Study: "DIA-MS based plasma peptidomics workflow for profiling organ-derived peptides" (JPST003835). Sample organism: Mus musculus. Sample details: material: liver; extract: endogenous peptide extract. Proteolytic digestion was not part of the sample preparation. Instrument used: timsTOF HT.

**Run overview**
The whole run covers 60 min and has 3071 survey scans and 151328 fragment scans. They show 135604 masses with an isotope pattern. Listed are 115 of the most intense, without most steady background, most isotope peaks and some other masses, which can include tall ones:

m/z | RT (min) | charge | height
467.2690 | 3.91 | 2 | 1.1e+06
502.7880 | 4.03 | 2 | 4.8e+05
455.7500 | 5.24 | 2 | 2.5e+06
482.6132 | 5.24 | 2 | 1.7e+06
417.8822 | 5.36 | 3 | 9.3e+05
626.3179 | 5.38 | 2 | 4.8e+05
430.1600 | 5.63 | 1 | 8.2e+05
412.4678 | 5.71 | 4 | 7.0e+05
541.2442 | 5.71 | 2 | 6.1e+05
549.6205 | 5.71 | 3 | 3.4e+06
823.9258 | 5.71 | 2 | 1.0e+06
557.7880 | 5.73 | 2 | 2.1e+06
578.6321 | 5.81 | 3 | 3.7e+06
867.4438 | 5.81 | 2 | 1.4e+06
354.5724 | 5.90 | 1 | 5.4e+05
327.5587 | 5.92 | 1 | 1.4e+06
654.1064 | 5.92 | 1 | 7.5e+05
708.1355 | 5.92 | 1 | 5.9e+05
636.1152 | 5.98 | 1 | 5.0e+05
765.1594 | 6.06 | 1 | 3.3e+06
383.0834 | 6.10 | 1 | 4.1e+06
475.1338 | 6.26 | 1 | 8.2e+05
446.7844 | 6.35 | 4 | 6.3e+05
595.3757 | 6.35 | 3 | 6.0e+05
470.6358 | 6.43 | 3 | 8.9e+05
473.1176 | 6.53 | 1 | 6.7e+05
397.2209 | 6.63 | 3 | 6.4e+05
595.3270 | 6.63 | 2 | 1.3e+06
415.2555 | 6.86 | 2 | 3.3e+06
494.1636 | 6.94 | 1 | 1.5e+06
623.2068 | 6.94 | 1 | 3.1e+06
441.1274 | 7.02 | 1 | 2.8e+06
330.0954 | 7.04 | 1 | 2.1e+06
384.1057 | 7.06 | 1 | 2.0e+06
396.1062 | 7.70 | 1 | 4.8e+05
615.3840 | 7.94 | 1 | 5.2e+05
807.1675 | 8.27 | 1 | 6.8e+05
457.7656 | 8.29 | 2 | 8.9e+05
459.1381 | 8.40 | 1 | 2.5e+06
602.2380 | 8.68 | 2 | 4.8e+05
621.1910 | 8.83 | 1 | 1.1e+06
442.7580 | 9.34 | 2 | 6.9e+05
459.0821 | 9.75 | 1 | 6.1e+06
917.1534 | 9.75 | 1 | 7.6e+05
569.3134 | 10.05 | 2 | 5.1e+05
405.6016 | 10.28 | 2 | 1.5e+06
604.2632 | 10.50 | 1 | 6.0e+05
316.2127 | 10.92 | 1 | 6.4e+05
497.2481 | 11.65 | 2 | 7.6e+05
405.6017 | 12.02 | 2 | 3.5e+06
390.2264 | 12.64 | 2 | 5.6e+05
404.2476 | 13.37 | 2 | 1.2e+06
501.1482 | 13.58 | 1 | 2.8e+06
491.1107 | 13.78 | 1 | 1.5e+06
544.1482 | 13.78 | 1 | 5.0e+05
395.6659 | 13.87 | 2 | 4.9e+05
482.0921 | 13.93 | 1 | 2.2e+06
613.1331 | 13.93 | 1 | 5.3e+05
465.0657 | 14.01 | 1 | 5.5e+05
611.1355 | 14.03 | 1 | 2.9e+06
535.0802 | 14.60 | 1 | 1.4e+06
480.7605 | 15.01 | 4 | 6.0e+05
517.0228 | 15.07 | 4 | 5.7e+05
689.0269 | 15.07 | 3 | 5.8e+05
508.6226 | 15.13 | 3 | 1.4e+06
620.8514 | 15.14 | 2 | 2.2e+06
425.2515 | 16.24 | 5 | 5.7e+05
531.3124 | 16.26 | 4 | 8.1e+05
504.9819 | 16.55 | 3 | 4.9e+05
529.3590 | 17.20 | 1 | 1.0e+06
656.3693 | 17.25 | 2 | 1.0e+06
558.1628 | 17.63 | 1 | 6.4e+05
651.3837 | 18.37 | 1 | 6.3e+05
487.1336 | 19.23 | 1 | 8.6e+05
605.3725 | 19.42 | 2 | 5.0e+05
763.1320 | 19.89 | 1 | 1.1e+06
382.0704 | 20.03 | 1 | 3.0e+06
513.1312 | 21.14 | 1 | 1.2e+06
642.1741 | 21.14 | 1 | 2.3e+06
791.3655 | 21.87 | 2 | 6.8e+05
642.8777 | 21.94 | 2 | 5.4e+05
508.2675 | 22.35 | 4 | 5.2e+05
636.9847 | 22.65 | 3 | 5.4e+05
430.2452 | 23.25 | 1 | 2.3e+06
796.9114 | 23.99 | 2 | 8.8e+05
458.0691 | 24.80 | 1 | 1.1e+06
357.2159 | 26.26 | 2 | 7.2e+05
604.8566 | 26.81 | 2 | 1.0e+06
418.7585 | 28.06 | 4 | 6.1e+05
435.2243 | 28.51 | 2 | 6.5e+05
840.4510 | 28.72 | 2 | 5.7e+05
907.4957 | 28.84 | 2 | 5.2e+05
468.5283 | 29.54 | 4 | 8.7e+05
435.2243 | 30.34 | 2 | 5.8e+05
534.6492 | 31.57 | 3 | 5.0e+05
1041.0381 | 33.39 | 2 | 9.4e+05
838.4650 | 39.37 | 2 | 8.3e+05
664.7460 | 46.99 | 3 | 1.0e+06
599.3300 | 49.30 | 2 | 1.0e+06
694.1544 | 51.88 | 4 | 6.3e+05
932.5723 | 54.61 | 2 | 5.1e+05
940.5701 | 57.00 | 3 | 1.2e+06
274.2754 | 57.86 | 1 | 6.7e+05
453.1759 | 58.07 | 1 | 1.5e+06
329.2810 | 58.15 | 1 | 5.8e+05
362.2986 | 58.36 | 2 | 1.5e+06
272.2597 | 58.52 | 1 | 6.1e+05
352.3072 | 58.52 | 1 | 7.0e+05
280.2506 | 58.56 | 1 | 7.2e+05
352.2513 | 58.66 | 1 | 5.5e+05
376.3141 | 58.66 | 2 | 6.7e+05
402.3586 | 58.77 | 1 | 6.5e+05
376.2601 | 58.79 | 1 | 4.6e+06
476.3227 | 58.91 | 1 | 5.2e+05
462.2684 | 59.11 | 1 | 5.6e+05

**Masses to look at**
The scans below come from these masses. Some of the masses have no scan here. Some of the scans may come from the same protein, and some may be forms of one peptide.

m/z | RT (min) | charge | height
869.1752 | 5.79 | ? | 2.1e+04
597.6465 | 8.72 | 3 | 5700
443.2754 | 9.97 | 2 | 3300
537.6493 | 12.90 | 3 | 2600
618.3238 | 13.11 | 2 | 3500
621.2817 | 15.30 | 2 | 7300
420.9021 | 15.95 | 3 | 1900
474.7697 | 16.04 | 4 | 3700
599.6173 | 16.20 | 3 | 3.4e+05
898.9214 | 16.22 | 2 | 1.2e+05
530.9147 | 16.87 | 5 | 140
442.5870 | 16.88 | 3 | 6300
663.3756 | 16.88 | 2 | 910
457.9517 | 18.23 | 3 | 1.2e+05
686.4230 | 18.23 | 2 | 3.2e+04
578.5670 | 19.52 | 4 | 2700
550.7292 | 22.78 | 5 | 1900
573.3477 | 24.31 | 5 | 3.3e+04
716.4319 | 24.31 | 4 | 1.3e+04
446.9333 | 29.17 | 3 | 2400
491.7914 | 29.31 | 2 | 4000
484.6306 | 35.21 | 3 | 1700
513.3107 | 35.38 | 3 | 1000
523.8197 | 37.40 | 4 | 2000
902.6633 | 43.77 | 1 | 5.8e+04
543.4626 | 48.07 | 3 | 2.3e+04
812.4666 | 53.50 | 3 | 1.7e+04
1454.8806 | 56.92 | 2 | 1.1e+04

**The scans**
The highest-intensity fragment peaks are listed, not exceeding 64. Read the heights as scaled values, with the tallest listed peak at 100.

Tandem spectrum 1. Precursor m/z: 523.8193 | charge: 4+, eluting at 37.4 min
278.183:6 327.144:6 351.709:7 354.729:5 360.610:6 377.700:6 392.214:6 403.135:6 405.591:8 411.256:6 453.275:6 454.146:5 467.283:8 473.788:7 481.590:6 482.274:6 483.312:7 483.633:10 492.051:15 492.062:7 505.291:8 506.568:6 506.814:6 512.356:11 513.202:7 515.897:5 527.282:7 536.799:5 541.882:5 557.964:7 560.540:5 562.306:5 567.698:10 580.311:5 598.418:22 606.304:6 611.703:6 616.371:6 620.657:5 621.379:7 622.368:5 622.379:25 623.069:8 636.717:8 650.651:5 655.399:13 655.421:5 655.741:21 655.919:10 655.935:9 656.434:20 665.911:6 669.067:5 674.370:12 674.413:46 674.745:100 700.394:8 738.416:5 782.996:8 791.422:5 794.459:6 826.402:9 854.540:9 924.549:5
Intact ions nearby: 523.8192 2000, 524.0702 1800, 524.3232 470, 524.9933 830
Sequences that fit:
1) AGVFRGGHDILVRSRLLLL	0.98
From: Coatomer subunit gamma-1 (Copg1, Q9QZE5)
Fragment matches:
| m/z | ion |
|---|---|
| 483.312 | y12^3 |
| 541.882 | y9^2 |
| 562.306 | b11^2 |
| 598.418 | y10^2 |
| 622.379 | y16^3 |
| 655.399 | y17^3 |
| 655.935 | y11^2 |
| 674.413 | y18^3 |
| 674.745 | y18^3 iso1 |
| 924.549 | b17^2 |

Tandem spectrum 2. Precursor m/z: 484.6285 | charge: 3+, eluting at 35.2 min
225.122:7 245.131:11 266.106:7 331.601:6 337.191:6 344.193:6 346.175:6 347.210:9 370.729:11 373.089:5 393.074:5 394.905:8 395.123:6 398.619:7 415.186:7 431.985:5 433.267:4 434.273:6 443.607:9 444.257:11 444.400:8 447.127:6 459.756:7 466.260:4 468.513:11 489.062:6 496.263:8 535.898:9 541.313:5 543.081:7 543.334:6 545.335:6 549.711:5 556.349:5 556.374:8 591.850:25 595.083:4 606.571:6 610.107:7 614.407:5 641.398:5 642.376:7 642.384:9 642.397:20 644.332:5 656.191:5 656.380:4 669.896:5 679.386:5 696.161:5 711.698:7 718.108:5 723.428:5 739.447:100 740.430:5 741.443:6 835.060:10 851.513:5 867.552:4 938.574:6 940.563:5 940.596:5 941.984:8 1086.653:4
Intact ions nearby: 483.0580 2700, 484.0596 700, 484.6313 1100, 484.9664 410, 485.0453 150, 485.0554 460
Sequences that fit:
1) LGVPFAKPPLGSLR	0.99
From: Carboxylesterase 1D (Ces1d, Q8VCT4) (or a close relative)
Fragment matches:
| m/z | ion |
|---|---|
| 347.210 | int FAK |
| 394.905 | y11^3 |
| 434.273 | y8^2 |
| 444.257 | int PFAK |
| 541.313 | int PFAKP |
| 543.334 | y10^2 |
| 545.335 | y5 |
| 591.850 | y11^2 |
| 641.398 | y12^2 |
| 642.397 | y6 |
| 669.896 | y13^2 |
| 739.447 | y7 |
| 867.552 | y8 |
| 938.574 | y9 |

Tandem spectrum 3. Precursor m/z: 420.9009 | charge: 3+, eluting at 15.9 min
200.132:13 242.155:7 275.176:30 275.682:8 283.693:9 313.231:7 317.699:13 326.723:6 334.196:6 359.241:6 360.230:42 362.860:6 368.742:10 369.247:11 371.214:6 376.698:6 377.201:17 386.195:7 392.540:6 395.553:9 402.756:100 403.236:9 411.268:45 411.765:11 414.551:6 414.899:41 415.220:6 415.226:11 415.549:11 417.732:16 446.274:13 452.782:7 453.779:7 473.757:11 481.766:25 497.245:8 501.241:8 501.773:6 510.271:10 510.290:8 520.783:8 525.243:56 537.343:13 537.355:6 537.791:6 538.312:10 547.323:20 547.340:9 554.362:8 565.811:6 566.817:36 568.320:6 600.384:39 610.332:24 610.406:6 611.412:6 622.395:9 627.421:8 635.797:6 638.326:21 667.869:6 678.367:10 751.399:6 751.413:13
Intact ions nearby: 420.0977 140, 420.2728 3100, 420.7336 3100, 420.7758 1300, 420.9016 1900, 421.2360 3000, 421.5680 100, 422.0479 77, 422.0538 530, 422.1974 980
Sequences that fit:
1) QGLQRMTSARL	0.99
From: Serine hydrolase-like protein (Serhl, Q9EPB5)
Fragment matches:
| m/z | ion |
|---|---|
| 359.241 | y3 |
| 414.899 | parent-H2O^3 |
| 415.226 | parent-NH3^3 |
| 417.732 | y7^2 |
| 446.274 | y4 |
| 481.766 | y8^2 |
| 538.312 | y9^2 |
| 547.323 | y5 |
| 566.817 | y10^2 |
| 678.367 | y6 |

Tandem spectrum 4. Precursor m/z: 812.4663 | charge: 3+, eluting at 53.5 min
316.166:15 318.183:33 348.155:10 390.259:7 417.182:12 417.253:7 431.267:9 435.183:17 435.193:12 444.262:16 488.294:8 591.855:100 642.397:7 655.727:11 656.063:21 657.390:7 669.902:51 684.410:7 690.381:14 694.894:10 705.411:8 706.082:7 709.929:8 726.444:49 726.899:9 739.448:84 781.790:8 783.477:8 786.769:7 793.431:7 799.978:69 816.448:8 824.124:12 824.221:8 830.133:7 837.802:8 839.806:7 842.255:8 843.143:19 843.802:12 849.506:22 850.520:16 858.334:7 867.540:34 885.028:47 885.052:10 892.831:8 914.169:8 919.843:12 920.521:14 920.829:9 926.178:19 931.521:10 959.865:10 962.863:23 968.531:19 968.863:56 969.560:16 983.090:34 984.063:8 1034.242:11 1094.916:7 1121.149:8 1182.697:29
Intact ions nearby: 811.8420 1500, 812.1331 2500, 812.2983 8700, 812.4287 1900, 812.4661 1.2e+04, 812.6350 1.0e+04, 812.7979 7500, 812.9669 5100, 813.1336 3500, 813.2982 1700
Against scan 2, the neutral mass is about 983.51 Da heavier. Shared peaks include that scan's y6, y7, y8, y11^2 and y13^2.
Sequences that fit:
1) GFEHPVAVFLGVPFAKPPLGSLR	0.90
From: a variant or close relative of Carboxylesterase 1D (Ces1d, Q8VCT4)
Fragment matches:
| m/z | ion |
|---|---|
| 316.166 | int PFA |
| 318.183 | int AVF |
| 417.253 | int VAVF |
| 431.267 | int AVFL |
| 444.262 | int PFAK |
| 591.855 | y11^2 |
| 642.397 | y6 |
| 669.902 | y13^2 |
| 726.444 | y14^2 |
| 739.448 | y7 |
| 799.978 | y15^2 |
| 849.506 | y16^2 |
| 850.520 | y8-NH3 |
| 867.540 | y8 |
| 885.028 | y17^2 |
| 983.090 | y19^2 |
| 1182.697 | y11 |

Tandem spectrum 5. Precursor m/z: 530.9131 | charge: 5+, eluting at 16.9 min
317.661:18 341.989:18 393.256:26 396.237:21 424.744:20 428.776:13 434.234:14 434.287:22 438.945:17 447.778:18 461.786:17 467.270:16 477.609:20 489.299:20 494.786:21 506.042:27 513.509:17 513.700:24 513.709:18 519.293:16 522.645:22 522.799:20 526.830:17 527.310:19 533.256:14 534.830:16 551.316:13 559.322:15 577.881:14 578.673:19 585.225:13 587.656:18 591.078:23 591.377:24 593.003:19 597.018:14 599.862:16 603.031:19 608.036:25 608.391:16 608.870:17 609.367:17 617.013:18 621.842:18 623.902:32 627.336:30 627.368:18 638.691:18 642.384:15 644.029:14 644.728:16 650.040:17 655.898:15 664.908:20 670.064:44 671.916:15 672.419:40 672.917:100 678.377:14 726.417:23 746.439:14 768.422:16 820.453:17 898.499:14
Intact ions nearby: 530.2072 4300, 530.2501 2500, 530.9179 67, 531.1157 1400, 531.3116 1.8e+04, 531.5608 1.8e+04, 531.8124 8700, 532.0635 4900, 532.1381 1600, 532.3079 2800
Sequences that fit:
1) LRKLEKDGKIFYTTTPVKKWKA	0.60
From: Endoribonuclease LACTB2 (Lactb2, Q99KR3), if the peptide is right
Fragment matches:
| m/z | ion |
|---|---|
| 428.776 | y7^2 |
| 461.786 | b8-H2O^2 |
| 527.310 | parent-H2O^5 |
| 534.830 | b9^2 |
| 591.377 | b10^2 |
| 655.898 | b11-H2O^2 |
| 664.908 | b11^2 |
| 726.417 | y12-H2O^2 |
| 746.439 | b12^2 |

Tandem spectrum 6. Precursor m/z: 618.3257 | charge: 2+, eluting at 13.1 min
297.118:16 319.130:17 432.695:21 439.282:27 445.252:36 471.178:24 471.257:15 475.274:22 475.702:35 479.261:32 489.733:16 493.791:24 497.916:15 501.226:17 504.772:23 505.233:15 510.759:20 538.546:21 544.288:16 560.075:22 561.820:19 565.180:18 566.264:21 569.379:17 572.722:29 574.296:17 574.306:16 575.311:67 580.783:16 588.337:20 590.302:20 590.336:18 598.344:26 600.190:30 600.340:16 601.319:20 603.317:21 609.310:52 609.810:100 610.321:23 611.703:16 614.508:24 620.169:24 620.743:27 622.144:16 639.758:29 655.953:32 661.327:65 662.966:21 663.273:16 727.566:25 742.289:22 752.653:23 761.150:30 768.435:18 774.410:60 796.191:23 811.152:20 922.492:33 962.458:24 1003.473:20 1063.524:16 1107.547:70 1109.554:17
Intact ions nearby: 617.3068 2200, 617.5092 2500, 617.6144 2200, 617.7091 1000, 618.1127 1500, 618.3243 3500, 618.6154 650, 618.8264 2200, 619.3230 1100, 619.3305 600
Sequences that fit:
1) KGEFLSEGGGVR	0.99
From: Fibrinogen alpha chain (Fga, E9PV24)
Fragment matches:
| m/z | ion |
|---|---|
| 445.252 | y5 |
| 574.296 | y6 |
| 609.810 | parent-NH3^2 |
| 661.327 | y7 |
| 774.410 | y8 |
| 962.458 | b10 |
| 1107.547 | y11 |

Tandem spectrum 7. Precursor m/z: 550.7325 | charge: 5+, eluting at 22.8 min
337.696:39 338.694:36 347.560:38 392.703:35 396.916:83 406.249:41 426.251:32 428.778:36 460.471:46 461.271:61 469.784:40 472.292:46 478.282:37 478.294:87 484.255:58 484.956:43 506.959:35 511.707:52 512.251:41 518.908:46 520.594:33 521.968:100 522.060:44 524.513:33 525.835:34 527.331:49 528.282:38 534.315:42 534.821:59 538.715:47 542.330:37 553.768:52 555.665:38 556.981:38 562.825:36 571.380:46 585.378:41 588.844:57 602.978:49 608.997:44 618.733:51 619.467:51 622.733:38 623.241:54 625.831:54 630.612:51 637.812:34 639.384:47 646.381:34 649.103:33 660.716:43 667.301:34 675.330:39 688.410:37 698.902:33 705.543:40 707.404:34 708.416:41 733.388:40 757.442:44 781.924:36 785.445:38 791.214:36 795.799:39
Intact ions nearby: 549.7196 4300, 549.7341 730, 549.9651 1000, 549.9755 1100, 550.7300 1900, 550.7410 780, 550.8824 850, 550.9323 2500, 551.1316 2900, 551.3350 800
Sequences that fit:
1) RKLEKDGKIFYTTTPVKKWKAVL	0.60
From: Endoribonuclease LACTB2 (Lactb2, Q99KR3), if the peptide is right
Fragment matches:
| m/z | ion |
|---|---|
| 469.784 | b8-NH3^2 |
| 478.294 | b8^2 |
| 525.835 | b9-H2O^2 |
| 527.331 | b4 |
| 534.821 | b9^2 |
| 585.378 | y10^2 |
| 660.716 | y17^3 |
| 781.924 | b13-H2O^2 |

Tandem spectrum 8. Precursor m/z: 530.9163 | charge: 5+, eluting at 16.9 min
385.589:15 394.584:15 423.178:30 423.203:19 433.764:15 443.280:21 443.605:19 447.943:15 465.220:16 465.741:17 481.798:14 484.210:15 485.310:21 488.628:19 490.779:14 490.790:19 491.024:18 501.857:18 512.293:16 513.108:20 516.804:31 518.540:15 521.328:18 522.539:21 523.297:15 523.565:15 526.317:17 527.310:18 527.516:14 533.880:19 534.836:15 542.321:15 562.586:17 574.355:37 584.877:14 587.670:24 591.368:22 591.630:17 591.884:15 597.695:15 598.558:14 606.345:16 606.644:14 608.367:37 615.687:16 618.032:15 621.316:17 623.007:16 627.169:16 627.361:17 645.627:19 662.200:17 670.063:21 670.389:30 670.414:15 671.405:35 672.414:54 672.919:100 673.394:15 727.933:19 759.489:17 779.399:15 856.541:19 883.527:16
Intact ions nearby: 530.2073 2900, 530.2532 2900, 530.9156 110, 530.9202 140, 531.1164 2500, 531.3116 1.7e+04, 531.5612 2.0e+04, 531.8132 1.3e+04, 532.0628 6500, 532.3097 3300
Sequences that fit:
1) LRKLEKDGKIFYTTTPVKKWKA	0.90
From: Endoribonuclease LACTB2 (Lactb2, Q99KR3)
Fragment matches:
| m/z | ion |
|---|---|
| 394.584 | b10^3 |
| 433.764 | b7-NH3^2 |
| 443.605 | b11^3 |
| 526.317 | b9-NH3^2 |
| 527.310 | parent-H2O^5 |
| 527.516 | parent-NH3^5 |
| 534.836 | b9^2 |
| 591.368 | b10^2 |
| 759.489 | y6 |
| 856.541 | y7 |
| 883.527 | b7 |

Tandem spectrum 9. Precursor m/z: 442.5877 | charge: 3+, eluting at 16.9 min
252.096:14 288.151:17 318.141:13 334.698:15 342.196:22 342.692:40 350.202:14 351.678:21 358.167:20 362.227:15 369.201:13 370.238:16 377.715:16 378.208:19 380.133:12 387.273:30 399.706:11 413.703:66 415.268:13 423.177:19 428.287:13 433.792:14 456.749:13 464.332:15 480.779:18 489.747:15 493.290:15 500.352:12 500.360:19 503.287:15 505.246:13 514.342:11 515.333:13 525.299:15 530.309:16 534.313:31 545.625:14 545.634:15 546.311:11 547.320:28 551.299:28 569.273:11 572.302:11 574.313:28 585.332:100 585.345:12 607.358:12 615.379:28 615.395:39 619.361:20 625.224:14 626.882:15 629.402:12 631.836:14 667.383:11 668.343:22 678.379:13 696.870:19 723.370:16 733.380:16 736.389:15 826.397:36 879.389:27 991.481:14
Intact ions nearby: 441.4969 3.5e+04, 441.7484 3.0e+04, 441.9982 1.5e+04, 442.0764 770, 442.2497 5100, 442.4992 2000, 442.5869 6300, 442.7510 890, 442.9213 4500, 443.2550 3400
Sequences that fit:
1) GVFRGGHDILVR	0.90
From: Coatomer subunit gamma-1 (Copg1, Q9QZE5)
Fragment matches:
| m/z | ion |
|---|---|
| 387.273 | y3 |
| 413.703 | b8^2 |
| 500.352 | y4 |
| 503.287 | y9-NH3^2 |
| 574.313 | b6 |
| 585.332 | y10^2 |
| 615.379 | y5 |
| 826.397 | b8 |

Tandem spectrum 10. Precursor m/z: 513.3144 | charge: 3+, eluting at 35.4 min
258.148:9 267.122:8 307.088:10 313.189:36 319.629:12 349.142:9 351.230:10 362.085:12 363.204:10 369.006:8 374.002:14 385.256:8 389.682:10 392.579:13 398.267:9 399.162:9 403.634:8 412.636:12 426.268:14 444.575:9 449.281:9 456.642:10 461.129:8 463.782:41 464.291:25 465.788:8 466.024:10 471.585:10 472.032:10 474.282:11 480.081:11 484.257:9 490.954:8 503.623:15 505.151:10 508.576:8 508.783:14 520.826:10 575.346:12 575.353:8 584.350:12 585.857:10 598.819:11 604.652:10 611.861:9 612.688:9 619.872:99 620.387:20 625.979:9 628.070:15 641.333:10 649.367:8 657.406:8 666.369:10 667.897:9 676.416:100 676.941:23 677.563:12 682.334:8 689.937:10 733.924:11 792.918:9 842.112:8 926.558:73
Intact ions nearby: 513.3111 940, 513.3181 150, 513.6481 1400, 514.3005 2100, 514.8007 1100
Sequences that fit:
1) SVLAQIPQKVLWR	0.99
From: UDP-glucuronosyltransferase 2A3 (Ugt2a3, Q8BWQ1)
Fragment matches:
| m/z | ion |
|---|---|
| 313.189 | int LAQ |
| 351.230 | y5^2 |
| 426.268 | int LAQI |
| 463.782 | y7^2 |
| 474.282 | y3 |
| 584.350 | y9^2 |
| 619.872 | y10^2 |
| 667.897 | y11-NH3^2 |
| 676.416 | y11^2 |
| 926.558 | y7 |

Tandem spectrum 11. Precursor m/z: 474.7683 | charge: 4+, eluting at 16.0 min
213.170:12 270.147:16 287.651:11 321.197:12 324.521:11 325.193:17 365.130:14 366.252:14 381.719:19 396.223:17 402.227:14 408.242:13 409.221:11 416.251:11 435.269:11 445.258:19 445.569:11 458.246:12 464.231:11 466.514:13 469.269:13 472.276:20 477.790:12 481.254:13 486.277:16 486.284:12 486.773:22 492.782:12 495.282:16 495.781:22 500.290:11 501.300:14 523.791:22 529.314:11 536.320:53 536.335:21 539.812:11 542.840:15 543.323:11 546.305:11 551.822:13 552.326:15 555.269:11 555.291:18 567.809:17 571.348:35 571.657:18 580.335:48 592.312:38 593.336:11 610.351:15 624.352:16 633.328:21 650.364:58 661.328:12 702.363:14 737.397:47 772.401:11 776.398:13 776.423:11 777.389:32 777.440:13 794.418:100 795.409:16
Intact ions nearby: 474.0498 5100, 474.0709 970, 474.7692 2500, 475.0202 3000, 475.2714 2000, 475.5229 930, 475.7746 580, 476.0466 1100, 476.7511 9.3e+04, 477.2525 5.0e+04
Sequences that fit:
1) RYSGKKPATLGSNTRLF	0.99
From: UDP-glucuronosyltransferase 2A3 (Ugt2a3, Q8BWQ1)
Fragment matches:
| m/z | ion |
|---|---|
| 270.147 | int PAT |
| 435.269 | y3 |
| 464.231 | b4 |
| 486.277 | b9-H2O^2 |
| 486.773 | b9-NH3^2 |
| 495.282 | b9^2 |
| 536.320 | y4 |
| 551.822 | b10^2 |
| 552.326 | b10^2 iso1 |
| 580.335 | b11^2 |
| 650.364 | y5 |
| 737.397 | y6 |
| 777.389 | y7-NH3 |
| 794.418 | y7 |

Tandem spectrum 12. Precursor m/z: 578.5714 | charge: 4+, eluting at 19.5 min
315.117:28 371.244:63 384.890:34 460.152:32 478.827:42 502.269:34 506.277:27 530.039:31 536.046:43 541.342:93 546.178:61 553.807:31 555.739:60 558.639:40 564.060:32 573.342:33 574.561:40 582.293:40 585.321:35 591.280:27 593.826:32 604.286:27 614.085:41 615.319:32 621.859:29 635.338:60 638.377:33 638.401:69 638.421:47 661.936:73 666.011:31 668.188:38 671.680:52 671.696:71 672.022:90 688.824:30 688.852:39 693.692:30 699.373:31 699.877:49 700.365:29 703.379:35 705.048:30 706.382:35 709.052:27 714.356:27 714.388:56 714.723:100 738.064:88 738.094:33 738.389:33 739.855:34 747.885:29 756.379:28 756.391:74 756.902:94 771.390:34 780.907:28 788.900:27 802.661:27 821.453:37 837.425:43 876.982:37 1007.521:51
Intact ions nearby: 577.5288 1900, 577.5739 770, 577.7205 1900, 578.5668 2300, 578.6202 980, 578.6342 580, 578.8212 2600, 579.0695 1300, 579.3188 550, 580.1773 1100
Sequences that fit:
1) VAKMELKNQSRMQEPAVPRV	0.99
From: Acyl-CoA dehydrogenase family member 10 (Acad10, Q8K370)
Fragment matches:
| m/z | ion |
|---|---|
| 371.244 | y3 |
| 502.269 | int KMEL |
| 541.342 | y5 |
| 635.338 | y11^2 |
| 638.401 | y6 |
| 671.680 | y17^3 |
| 699.373 | y12^2 |
| 699.877 | b12-H2O^2 |
| 700.365 | b12-NH3^2 |
| 714.388 | y18^3 |
| 714.723 | y18^3 iso1 |
| 738.064 | y19^3 |
| 747.885 | y13-NH3^2 |
| 756.391 | y13^2 |
| 837.425 | b14^2 |
| 876.982 | y15^2 |

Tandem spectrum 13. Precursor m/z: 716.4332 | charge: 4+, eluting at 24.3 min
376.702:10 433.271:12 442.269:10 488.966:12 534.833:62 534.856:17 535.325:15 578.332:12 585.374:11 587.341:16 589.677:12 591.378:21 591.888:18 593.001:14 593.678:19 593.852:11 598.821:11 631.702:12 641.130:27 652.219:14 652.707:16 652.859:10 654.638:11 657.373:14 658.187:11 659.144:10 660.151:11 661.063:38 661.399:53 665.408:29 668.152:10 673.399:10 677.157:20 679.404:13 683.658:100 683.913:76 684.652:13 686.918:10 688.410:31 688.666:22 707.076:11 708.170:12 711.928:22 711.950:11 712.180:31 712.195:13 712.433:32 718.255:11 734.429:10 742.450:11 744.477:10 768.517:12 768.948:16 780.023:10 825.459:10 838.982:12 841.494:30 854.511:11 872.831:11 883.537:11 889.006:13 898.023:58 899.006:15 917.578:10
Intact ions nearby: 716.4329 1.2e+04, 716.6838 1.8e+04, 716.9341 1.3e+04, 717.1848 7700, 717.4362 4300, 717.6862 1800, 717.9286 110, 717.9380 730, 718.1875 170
Compared with scan 8, the neutral mass is about 212.16 Da heavier. Shared peaks include scan 8's b7, b9^2 and b10^2.
Sequences that fit:
1) LRKLEKDGKIFYTTTPVKKWKAVL	0.90
From: Endoribonuclease LACTB2 (Lactb2, Q99KR3)
Fragment matches:
| m/z | ion |
|---|---|
| 433.271 | b7-H2O^2 |
| 442.269 | b7^2 |
| 534.833 | b9^2 |
| 534.856 | y9^2 |
| 585.374 | y10^2 |
| 591.378 | b10^2 |
| 707.076 | b18^3 |
| 711.928 | parent-H2O^4 |
| 712.180 | parent-NH3^4 |
| 712.433 | parent-NH3^4 iso1 |
| 744.477 | y6 |
| 768.517 | b6 |
| 838.982 | b14-NH3^2 |
| 841.494 | y14^2 |
| 854.511 | b21^3 |
| 883.537 | b7 |
| 889.006 | b15-H2O^2 |
| 898.023 | b15^2 |

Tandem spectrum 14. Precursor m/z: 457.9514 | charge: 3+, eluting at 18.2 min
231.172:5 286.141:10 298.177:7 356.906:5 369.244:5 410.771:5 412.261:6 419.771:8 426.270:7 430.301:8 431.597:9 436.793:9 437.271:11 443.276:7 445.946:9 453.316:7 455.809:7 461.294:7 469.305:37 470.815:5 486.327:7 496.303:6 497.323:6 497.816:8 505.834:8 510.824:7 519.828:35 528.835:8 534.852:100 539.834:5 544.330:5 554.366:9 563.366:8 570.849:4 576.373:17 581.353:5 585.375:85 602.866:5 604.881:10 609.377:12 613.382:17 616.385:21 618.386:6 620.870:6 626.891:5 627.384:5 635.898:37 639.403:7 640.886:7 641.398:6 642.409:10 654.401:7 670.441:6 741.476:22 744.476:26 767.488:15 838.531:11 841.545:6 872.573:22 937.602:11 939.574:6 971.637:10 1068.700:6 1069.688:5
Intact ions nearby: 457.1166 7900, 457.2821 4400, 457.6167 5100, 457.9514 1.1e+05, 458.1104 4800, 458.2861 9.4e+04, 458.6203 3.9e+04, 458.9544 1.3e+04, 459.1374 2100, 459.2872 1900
Against scan 13, this peptide measures about 1490.87 Da lighter. Shared peaks include scan 13's y6, y9^2 and y10^2.
Sequences that fit:
1) TTTPVKKWKAVL	0.99
From: Endoribonuclease LACTB2 (Lactb2, Q99KR3)
Fragment matches:
| m/z | ion |
|---|---|
| 231.172 | y2 |
| 286.141 | b3-H2O |
| 298.177 | int TPV |
| 356.906 | y9^3 |
| 426.270 | int TPVK |
| 430.301 | y4 |
| 436.793 | y7^2 |
| 443.276 | int KKW |
| 453.316 | int PVKK |
| 486.327 | y8^2 |
| 534.852 | y9^2 |
| 576.373 | y10-H2O^2 |
| 585.375 | y10^2 |
| 616.385 | y5 |
| 620.870 | b11^2 |
| 626.891 | y11-H2O^2 |
| 627.384 | y11-NH3^2 |
| 635.898 | y11^2 |
| 639.403 | int PVKKW |
| 744.476 | y6 |
| 872.573 | y7 |
| 971.637 | y8 |
| 1068.700 | y9 |

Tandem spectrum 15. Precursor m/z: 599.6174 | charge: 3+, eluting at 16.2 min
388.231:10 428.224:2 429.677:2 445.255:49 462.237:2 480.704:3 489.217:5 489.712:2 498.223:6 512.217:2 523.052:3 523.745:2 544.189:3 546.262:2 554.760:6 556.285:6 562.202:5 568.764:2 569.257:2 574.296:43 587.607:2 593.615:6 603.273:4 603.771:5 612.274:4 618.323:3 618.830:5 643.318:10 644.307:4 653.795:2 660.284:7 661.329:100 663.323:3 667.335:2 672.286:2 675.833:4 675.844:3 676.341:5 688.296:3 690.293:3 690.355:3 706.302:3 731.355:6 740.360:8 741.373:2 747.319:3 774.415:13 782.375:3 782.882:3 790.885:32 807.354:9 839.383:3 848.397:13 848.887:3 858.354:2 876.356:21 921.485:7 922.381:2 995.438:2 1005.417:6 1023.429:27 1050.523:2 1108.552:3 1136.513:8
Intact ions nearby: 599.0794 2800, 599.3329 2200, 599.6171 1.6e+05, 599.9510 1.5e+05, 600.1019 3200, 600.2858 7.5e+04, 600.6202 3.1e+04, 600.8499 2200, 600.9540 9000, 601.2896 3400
Compared with scan 6, the neutral mass is about 561.19 Da heavier. Shared peaks include that scan's y5, y6, y7 and y8.
Sequences that fit:
1) TDTEDKGEFLSEGGGVR	0.99
From: Fibrinogen alpha chain (Fga, E9PV24)
Fragment matches:
| m/z | ion |
|---|---|
| 388.231 | y4 |
| 428.224 | y5-NH3 |
| 429.677 | b8-H2O^2 |
| 445.255 | y5 |
| 462.237 | int KGEF |
| 512.217 | b9^2 |
| 544.189 | b5-H2O |
| 556.285 | y6-H2O |
| 562.202 | b5 |
| 568.764 | b10^2 |
| 574.296 | y6 |
| 593.615 | parent-H2O^3 |
| 603.273 | b11-H2O^2 |
| 603.771 | b11-NH3^2 |
| 612.274 | b11^2 |
| 618.323 | y12^2 |
| 618.830 | y12^2 iso1 |
| 643.318 | y7-H2O |
| 644.307 | y7-NH3 |
| 661.329 | y7 |
| 667.335 | y13-NH3^2 |
| 672.286 | b6-H2O |
| 675.833 | y13^2 |
| 690.293 | b6 |
| 731.355 | y14-H2O^2 |
| 740.360 | y14^2 |
| 747.319 | b7 |
| 774.415 | y8 |
| 782.375 | y15-NH3^2 |
| 782.882 | y15-NH3^2 iso1 |
| 790.885 | y15^2 |
| 839.383 | y16-H2O^2 |
| 848.397 | y16^2 |
| 858.354 | b8-H2O |
| 876.356 | b8 |
| 921.485 | y9 |
| 995.438 | a9 |
| 1005.417 | b9-H2O |
| 1023.429 | b9 |
| 1050.523 | y10 |
| 1136.513 | b10 |

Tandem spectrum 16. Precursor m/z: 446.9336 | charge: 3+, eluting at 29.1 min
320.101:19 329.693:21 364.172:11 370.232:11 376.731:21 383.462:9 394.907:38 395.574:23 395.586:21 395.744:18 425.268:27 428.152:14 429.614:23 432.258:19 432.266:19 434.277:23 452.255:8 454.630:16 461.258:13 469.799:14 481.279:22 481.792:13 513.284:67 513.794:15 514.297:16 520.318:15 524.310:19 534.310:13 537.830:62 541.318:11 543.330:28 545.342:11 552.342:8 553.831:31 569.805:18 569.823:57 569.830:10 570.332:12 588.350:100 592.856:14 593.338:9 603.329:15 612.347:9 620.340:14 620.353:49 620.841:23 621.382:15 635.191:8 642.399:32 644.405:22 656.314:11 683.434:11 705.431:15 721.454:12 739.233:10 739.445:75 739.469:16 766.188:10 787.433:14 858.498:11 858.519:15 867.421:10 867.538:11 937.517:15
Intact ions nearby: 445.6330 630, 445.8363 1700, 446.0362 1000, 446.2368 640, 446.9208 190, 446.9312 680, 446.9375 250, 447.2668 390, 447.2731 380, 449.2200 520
Compared with scan 2, the neutral mass is about 113.08 Da lighter. The peaks in common include scan 2's y5, y6, y7, y8, y8^2, y10^2 and y11^3.
Sequences that fit:
1) GVPFAKPPLGSLR	0.99
From: Carboxylesterase 1D (Ces1d, Q8VCT4) (or a close relative)
Fragment matches:
| m/z | ion |
|---|---|
| 370.232 | y7^2 |
| 394.907 | y11^3 |
| 425.268 | y8-H2O^2 |
| 432.258 | y4 |
| 434.277 | y8^2 |
| 469.799 | y9^2 |
| 543.330 | y10^2 |
| 545.342 | y5 |
| 642.399 | y6 |
| 739.445 | y7 |
| 867.538 | y8 |

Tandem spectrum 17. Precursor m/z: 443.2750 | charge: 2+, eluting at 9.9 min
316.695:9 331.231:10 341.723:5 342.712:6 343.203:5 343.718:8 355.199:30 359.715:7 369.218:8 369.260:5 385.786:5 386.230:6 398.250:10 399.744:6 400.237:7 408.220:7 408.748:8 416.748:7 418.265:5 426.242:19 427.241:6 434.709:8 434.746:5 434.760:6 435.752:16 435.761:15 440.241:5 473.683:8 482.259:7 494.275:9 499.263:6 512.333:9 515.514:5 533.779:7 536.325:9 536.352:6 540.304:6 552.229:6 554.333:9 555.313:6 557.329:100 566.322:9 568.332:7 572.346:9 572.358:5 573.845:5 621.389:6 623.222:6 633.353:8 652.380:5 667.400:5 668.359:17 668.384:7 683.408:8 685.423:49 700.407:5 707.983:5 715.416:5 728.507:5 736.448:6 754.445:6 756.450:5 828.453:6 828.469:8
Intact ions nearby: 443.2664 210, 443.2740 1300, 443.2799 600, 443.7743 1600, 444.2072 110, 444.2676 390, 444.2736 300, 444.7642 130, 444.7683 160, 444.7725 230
Sequences that fit:
1) SLKPEKAL	0.98
From: Cis-retinol/androgen dehydrogenase type 3 (Rdh9, Q8K5C8)
Fragment matches:
| m/z | ion |
|---|---|
| 331.231 | y3 |
| 355.199 | int KPE |
| 434.760 | parent-NH3^2 |
| 540.304 | y5-NH3 |
| 555.313 | b5 |
| 557.329 | y5 |
| 683.408 | b6 |
| 685.423 | y6 |
| 754.445 | b7 |

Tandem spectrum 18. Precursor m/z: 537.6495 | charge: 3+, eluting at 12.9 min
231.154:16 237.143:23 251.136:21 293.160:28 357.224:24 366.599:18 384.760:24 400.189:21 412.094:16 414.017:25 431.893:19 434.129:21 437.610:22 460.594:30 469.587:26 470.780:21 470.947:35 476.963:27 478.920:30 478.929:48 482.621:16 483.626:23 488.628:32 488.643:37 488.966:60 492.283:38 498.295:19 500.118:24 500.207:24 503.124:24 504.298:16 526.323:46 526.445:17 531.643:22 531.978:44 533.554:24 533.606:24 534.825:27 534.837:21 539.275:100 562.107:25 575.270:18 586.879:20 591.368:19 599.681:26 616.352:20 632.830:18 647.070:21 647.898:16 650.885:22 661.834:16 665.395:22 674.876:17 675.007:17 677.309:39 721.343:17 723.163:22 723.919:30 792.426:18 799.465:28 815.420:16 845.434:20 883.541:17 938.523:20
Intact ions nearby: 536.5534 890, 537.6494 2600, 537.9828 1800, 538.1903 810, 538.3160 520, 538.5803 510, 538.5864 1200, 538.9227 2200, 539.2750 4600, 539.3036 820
Against scan 8, the neutral mass is about 1039.62 Da lighter. The peaks in common include that scan's b7, b9^2 and b10^2.
Sequences that fit:
1) LRKLEKDGKIFYT	0.90
From: Endoribonuclease LACTB2 (Lactb2, Q99KR3)
Fragment matches:
| m/z | ion |
|---|---|
| 384.760 | b6^2 |
| 470.780 | b8^2 |
| 526.323 | b9-NH3^2 |
| 531.643 | parent-H2O^3 |
| 531.978 | parent-NH3^3 |
| 534.825 | b9^2 |
| 591.368 | b10^2 |
| 883.541 | b7 |

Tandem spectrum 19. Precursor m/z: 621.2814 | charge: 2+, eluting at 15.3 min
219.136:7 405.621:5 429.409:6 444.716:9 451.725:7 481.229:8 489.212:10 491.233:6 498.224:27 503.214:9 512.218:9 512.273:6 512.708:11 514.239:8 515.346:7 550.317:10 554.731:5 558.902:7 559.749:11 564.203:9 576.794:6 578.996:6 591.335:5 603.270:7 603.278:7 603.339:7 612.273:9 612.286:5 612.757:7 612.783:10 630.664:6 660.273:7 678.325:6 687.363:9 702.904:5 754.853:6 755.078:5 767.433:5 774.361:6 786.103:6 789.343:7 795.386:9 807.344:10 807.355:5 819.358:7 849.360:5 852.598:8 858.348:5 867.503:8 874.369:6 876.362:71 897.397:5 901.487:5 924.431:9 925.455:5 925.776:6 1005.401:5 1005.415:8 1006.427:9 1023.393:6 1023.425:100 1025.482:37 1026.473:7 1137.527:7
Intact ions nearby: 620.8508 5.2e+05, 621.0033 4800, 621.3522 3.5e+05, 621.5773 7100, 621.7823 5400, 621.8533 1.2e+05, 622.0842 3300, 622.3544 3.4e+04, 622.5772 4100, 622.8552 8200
Compared with scan 15, this peptide measures about 555.28 Da lighter. Shared peaks include that scan's b8, b9 and b9^2. Moved by the same mass: scan 15's y8 to 219.136 (y2 here).
Sequences that fit:
1) TDTEDKGEFLS	0.99
From: Fibrinogen alpha chain (Fga, E9PV24)
Fragment matches:
| m/z | ion |
|---|---|
| 219.136 | y2 |
| 503.214 | b9-H2O^2 |
| 512.218 | b9^2 |
| 559.749 | b10-H2O^2 |
| 612.273 | parent-H2O^2 |
| 795.386 | y7 |
| 858.348 | b8-H2O |
| 876.362 | b8 |
| 924.431 | y8 |
| 1005.415 | b9-H2O |
| 1006.427 | b9-H2O iso1 |
| 1023.425 | b9 |
| 1025.482 | y9 |

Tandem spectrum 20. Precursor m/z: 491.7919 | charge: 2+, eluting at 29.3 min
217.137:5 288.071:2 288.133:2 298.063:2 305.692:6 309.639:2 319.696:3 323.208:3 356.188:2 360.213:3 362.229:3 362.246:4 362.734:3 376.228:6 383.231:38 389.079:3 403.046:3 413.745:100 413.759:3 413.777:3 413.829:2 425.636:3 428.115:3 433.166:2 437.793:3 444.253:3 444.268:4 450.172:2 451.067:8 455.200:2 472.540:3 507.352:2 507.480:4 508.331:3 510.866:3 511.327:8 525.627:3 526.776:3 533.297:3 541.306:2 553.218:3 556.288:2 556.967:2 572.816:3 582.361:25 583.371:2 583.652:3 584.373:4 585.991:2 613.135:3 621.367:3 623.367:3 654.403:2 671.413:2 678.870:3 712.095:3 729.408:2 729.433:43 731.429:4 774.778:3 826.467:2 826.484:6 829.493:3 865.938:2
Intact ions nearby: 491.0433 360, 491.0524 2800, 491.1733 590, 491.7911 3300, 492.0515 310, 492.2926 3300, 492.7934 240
Sequences that fit:
1) GVPFAKPPLG	0.99
From: Carboxylesterase 1D (Ces1d, Q8VCT4) (or a close relative)
Fragment matches:
| m/z | ion |
|---|---|
| 323.208 | int KPP |
| 383.231 | y4 |
| 413.745 | y8^2 |
| 511.327 | y5 |
| 582.361 | y6 |
| 729.433 | y7 |
| 826.484 | y8 |

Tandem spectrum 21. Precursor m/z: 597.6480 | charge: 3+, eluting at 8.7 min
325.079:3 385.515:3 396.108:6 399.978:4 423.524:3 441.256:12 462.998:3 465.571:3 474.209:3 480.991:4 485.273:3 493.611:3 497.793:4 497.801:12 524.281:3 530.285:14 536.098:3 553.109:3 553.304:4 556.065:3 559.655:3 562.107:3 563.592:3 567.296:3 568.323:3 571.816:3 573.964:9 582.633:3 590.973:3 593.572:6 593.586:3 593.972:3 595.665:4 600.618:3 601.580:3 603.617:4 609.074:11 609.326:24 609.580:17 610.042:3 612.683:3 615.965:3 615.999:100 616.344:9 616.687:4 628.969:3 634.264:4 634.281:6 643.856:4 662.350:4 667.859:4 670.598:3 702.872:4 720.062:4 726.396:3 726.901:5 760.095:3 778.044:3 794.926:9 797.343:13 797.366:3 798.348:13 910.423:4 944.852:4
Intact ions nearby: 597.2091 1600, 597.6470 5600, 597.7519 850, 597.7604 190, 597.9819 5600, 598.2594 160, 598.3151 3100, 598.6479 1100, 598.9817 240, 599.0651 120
Sequences that fit:
1) AMHKATKLLYESRDQ	0.90
From: Zinc finger FYVE domain-containing protein 21 (Zfyve21, Q8VCM3)
Fragment matches:
| m/z | ion |
|---|---|
| 441.256 | b8^2 |
| 497.793 | b9^2 |
| 530.285 | y13^3 |
| 567.296 | y9-H2O^2 |
| 573.964 | y14^3 |
| 634.281 | y5 |
| 643.856 | b11^2 |
| 662.350 | y11^2 |
| 726.396 | y12^2 |
| 726.901 | y12^2 iso1 |
| 794.926 | y13^2 |
| 797.343 | y6 |
| 798.348 | y6 iso1 |
| 910.423 | y7 |

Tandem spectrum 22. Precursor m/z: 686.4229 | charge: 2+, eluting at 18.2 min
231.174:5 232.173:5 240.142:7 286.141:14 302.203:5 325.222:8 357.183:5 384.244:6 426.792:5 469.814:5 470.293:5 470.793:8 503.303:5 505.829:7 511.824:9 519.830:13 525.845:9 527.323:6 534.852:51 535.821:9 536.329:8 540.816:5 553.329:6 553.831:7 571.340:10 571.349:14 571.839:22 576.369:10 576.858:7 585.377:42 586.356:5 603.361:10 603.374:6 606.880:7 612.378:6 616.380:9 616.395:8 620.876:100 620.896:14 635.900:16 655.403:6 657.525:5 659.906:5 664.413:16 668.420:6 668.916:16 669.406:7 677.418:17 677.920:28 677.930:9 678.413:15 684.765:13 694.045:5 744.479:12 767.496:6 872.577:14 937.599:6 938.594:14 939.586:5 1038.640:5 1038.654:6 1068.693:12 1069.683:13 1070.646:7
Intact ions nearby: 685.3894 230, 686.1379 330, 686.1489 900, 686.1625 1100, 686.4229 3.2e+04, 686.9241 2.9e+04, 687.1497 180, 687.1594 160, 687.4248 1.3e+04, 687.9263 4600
Same neutral mass as scan 14, in a different charge state and at about the same time. The peaks in common include scan 14's y2, y5, y6, y7, y9, y9^2, y10^2 and y11^2.
Sequences that fit:
1) TTTPVKKWKAVL	0.99
From: Endoribonuclease LACTB2 (Lactb2, Q99KR3)
Fragment matches:
| m/z | ion |
|---|---|
| 231.174 | y2 |
| 286.141 | b3-H2O |
| 302.203 | y3 |
| 325.222 | int PVK |
| 534.852 | y9^2 |
| 535.821 | b9^2 |
| 571.340 | b10^2 |
| 576.369 | y10-H2O^2 |
| 576.858 | y10-NH3^2 |
| 585.377 | y10^2 |
| 616.380 | y5 |
| 620.876 | b11^2 |
| 635.900 | y11^2 |
| 677.418 | parent-H2O^2 |
| 677.920 | parent-NH3^2 |
| 744.479 | y6 |
| 767.496 | int PVKKWK |
| 872.577 | y7 |
| 1068.693 | y9 |
| 1070.646 | b9 |

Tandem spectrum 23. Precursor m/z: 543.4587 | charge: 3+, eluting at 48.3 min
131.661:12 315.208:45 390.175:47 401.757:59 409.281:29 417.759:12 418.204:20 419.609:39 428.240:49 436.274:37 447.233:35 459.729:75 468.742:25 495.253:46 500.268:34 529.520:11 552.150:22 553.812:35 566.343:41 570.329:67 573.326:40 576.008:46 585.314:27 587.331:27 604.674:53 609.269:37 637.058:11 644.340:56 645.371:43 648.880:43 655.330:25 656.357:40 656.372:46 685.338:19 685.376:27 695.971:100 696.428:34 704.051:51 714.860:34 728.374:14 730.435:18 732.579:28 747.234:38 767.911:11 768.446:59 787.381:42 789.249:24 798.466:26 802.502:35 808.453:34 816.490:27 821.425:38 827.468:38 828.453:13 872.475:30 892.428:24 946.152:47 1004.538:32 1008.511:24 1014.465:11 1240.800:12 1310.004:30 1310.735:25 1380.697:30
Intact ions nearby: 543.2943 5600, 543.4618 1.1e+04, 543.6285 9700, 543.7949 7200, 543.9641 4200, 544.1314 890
Sequences that fit: unidentified

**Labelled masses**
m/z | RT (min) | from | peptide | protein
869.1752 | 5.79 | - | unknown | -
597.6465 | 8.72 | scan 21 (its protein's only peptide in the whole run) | AMHKATKLLYESRDQ | Zfyve21 (rests on one peptide)
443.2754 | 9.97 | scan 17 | SLKPEKAL | Rdh9
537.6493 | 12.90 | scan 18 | LRKLEKDGKIFYT | Lactb2
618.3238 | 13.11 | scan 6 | KGEFLSEGGGVR | Fga
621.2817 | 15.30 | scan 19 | TDTEDKGEFLS | Fga
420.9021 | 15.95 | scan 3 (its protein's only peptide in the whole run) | QGLQRMTSARL | Serhl (rests on one peptide)
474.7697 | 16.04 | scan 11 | RYSGKKPATLGSNTRLF | Ugt2a3
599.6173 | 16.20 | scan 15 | TDTEDKGEFLSEGGGVR | Fga
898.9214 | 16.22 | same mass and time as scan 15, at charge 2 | TDTEDKGEFLSEGGGVR | Fga
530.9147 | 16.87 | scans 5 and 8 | LRKLEKDGKIFYTTTPVKKWKA | Lactb2
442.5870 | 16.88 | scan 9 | GVFRGGHDILVR | Copg1
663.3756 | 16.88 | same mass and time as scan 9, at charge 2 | GVFRGGHDILVR | Copg1
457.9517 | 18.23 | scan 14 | TTTPVKKWKAVL | Lactb2
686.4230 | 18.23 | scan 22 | TTTPVKKWKAVL | Lactb2
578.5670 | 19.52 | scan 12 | VAKMELKNQSRMQEPAVPRV | Acad10
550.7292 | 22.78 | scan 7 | RKLEKDGKIFYTTTPVKKWKAVL (uncertain) | Lactb2, if the peptide is right
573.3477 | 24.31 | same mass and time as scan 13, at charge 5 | LRKLEKDGKIFYTTTPVKKWKAVL | Lactb2
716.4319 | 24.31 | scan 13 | LRKLEKDGKIFYTTTPVKKWKAVL | Lactb2
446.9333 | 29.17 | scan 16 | GVPFAKPPLGSLR | Ces1d (or a close relative)
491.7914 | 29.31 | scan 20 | GVPFAKPPLG | Ces1d (or a close relative)
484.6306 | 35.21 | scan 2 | LGVPFAKPPLGSLR | Ces1d (or a close relative)
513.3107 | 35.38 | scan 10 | SVLAQIPQKVLWR | Ugt2a3
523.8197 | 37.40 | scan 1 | AGVFRGGHDILVRSRLLLL | Copg1
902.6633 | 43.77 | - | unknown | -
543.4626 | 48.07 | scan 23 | unknown | -
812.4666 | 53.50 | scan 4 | GFEHPVAVFLGVPFAKPPLGSLR | a variant or close relative of Ces1d
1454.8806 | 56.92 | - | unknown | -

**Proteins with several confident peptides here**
- Scans 1 and 9: 2 peptides of Coatomer subunit gamma-1 (Copg1, Q9QZE5). These scans cover residues 831-849 of its 874 residues.
- Scans 2, 4, 16 and 20: 4 peptides of Carboxylesterase 1D (Ces1d, Q8VCT4) or of its close relatives.
- Scans 6, 15 and 19: 3 peptides of Fibrinogen alpha chain (Fga, E9PV24). These scans cover residues 20-36 of its 789 residues.
- Scans 8, 13, 14, 18 and 22: 4 peptides of Endoribonuclease LACTB2 (Lactb2, Q99KR3). These scans cover residues 265-288 of its 288 residues. Scans 5 and 7 may belong here too.
- Scans 10 and 11: 2 peptides of UDP-glucuronosyltransferase 2A3 (Ugt2a3, Q8BWQ1). These scans cover residues 326-354 of its 534 residues.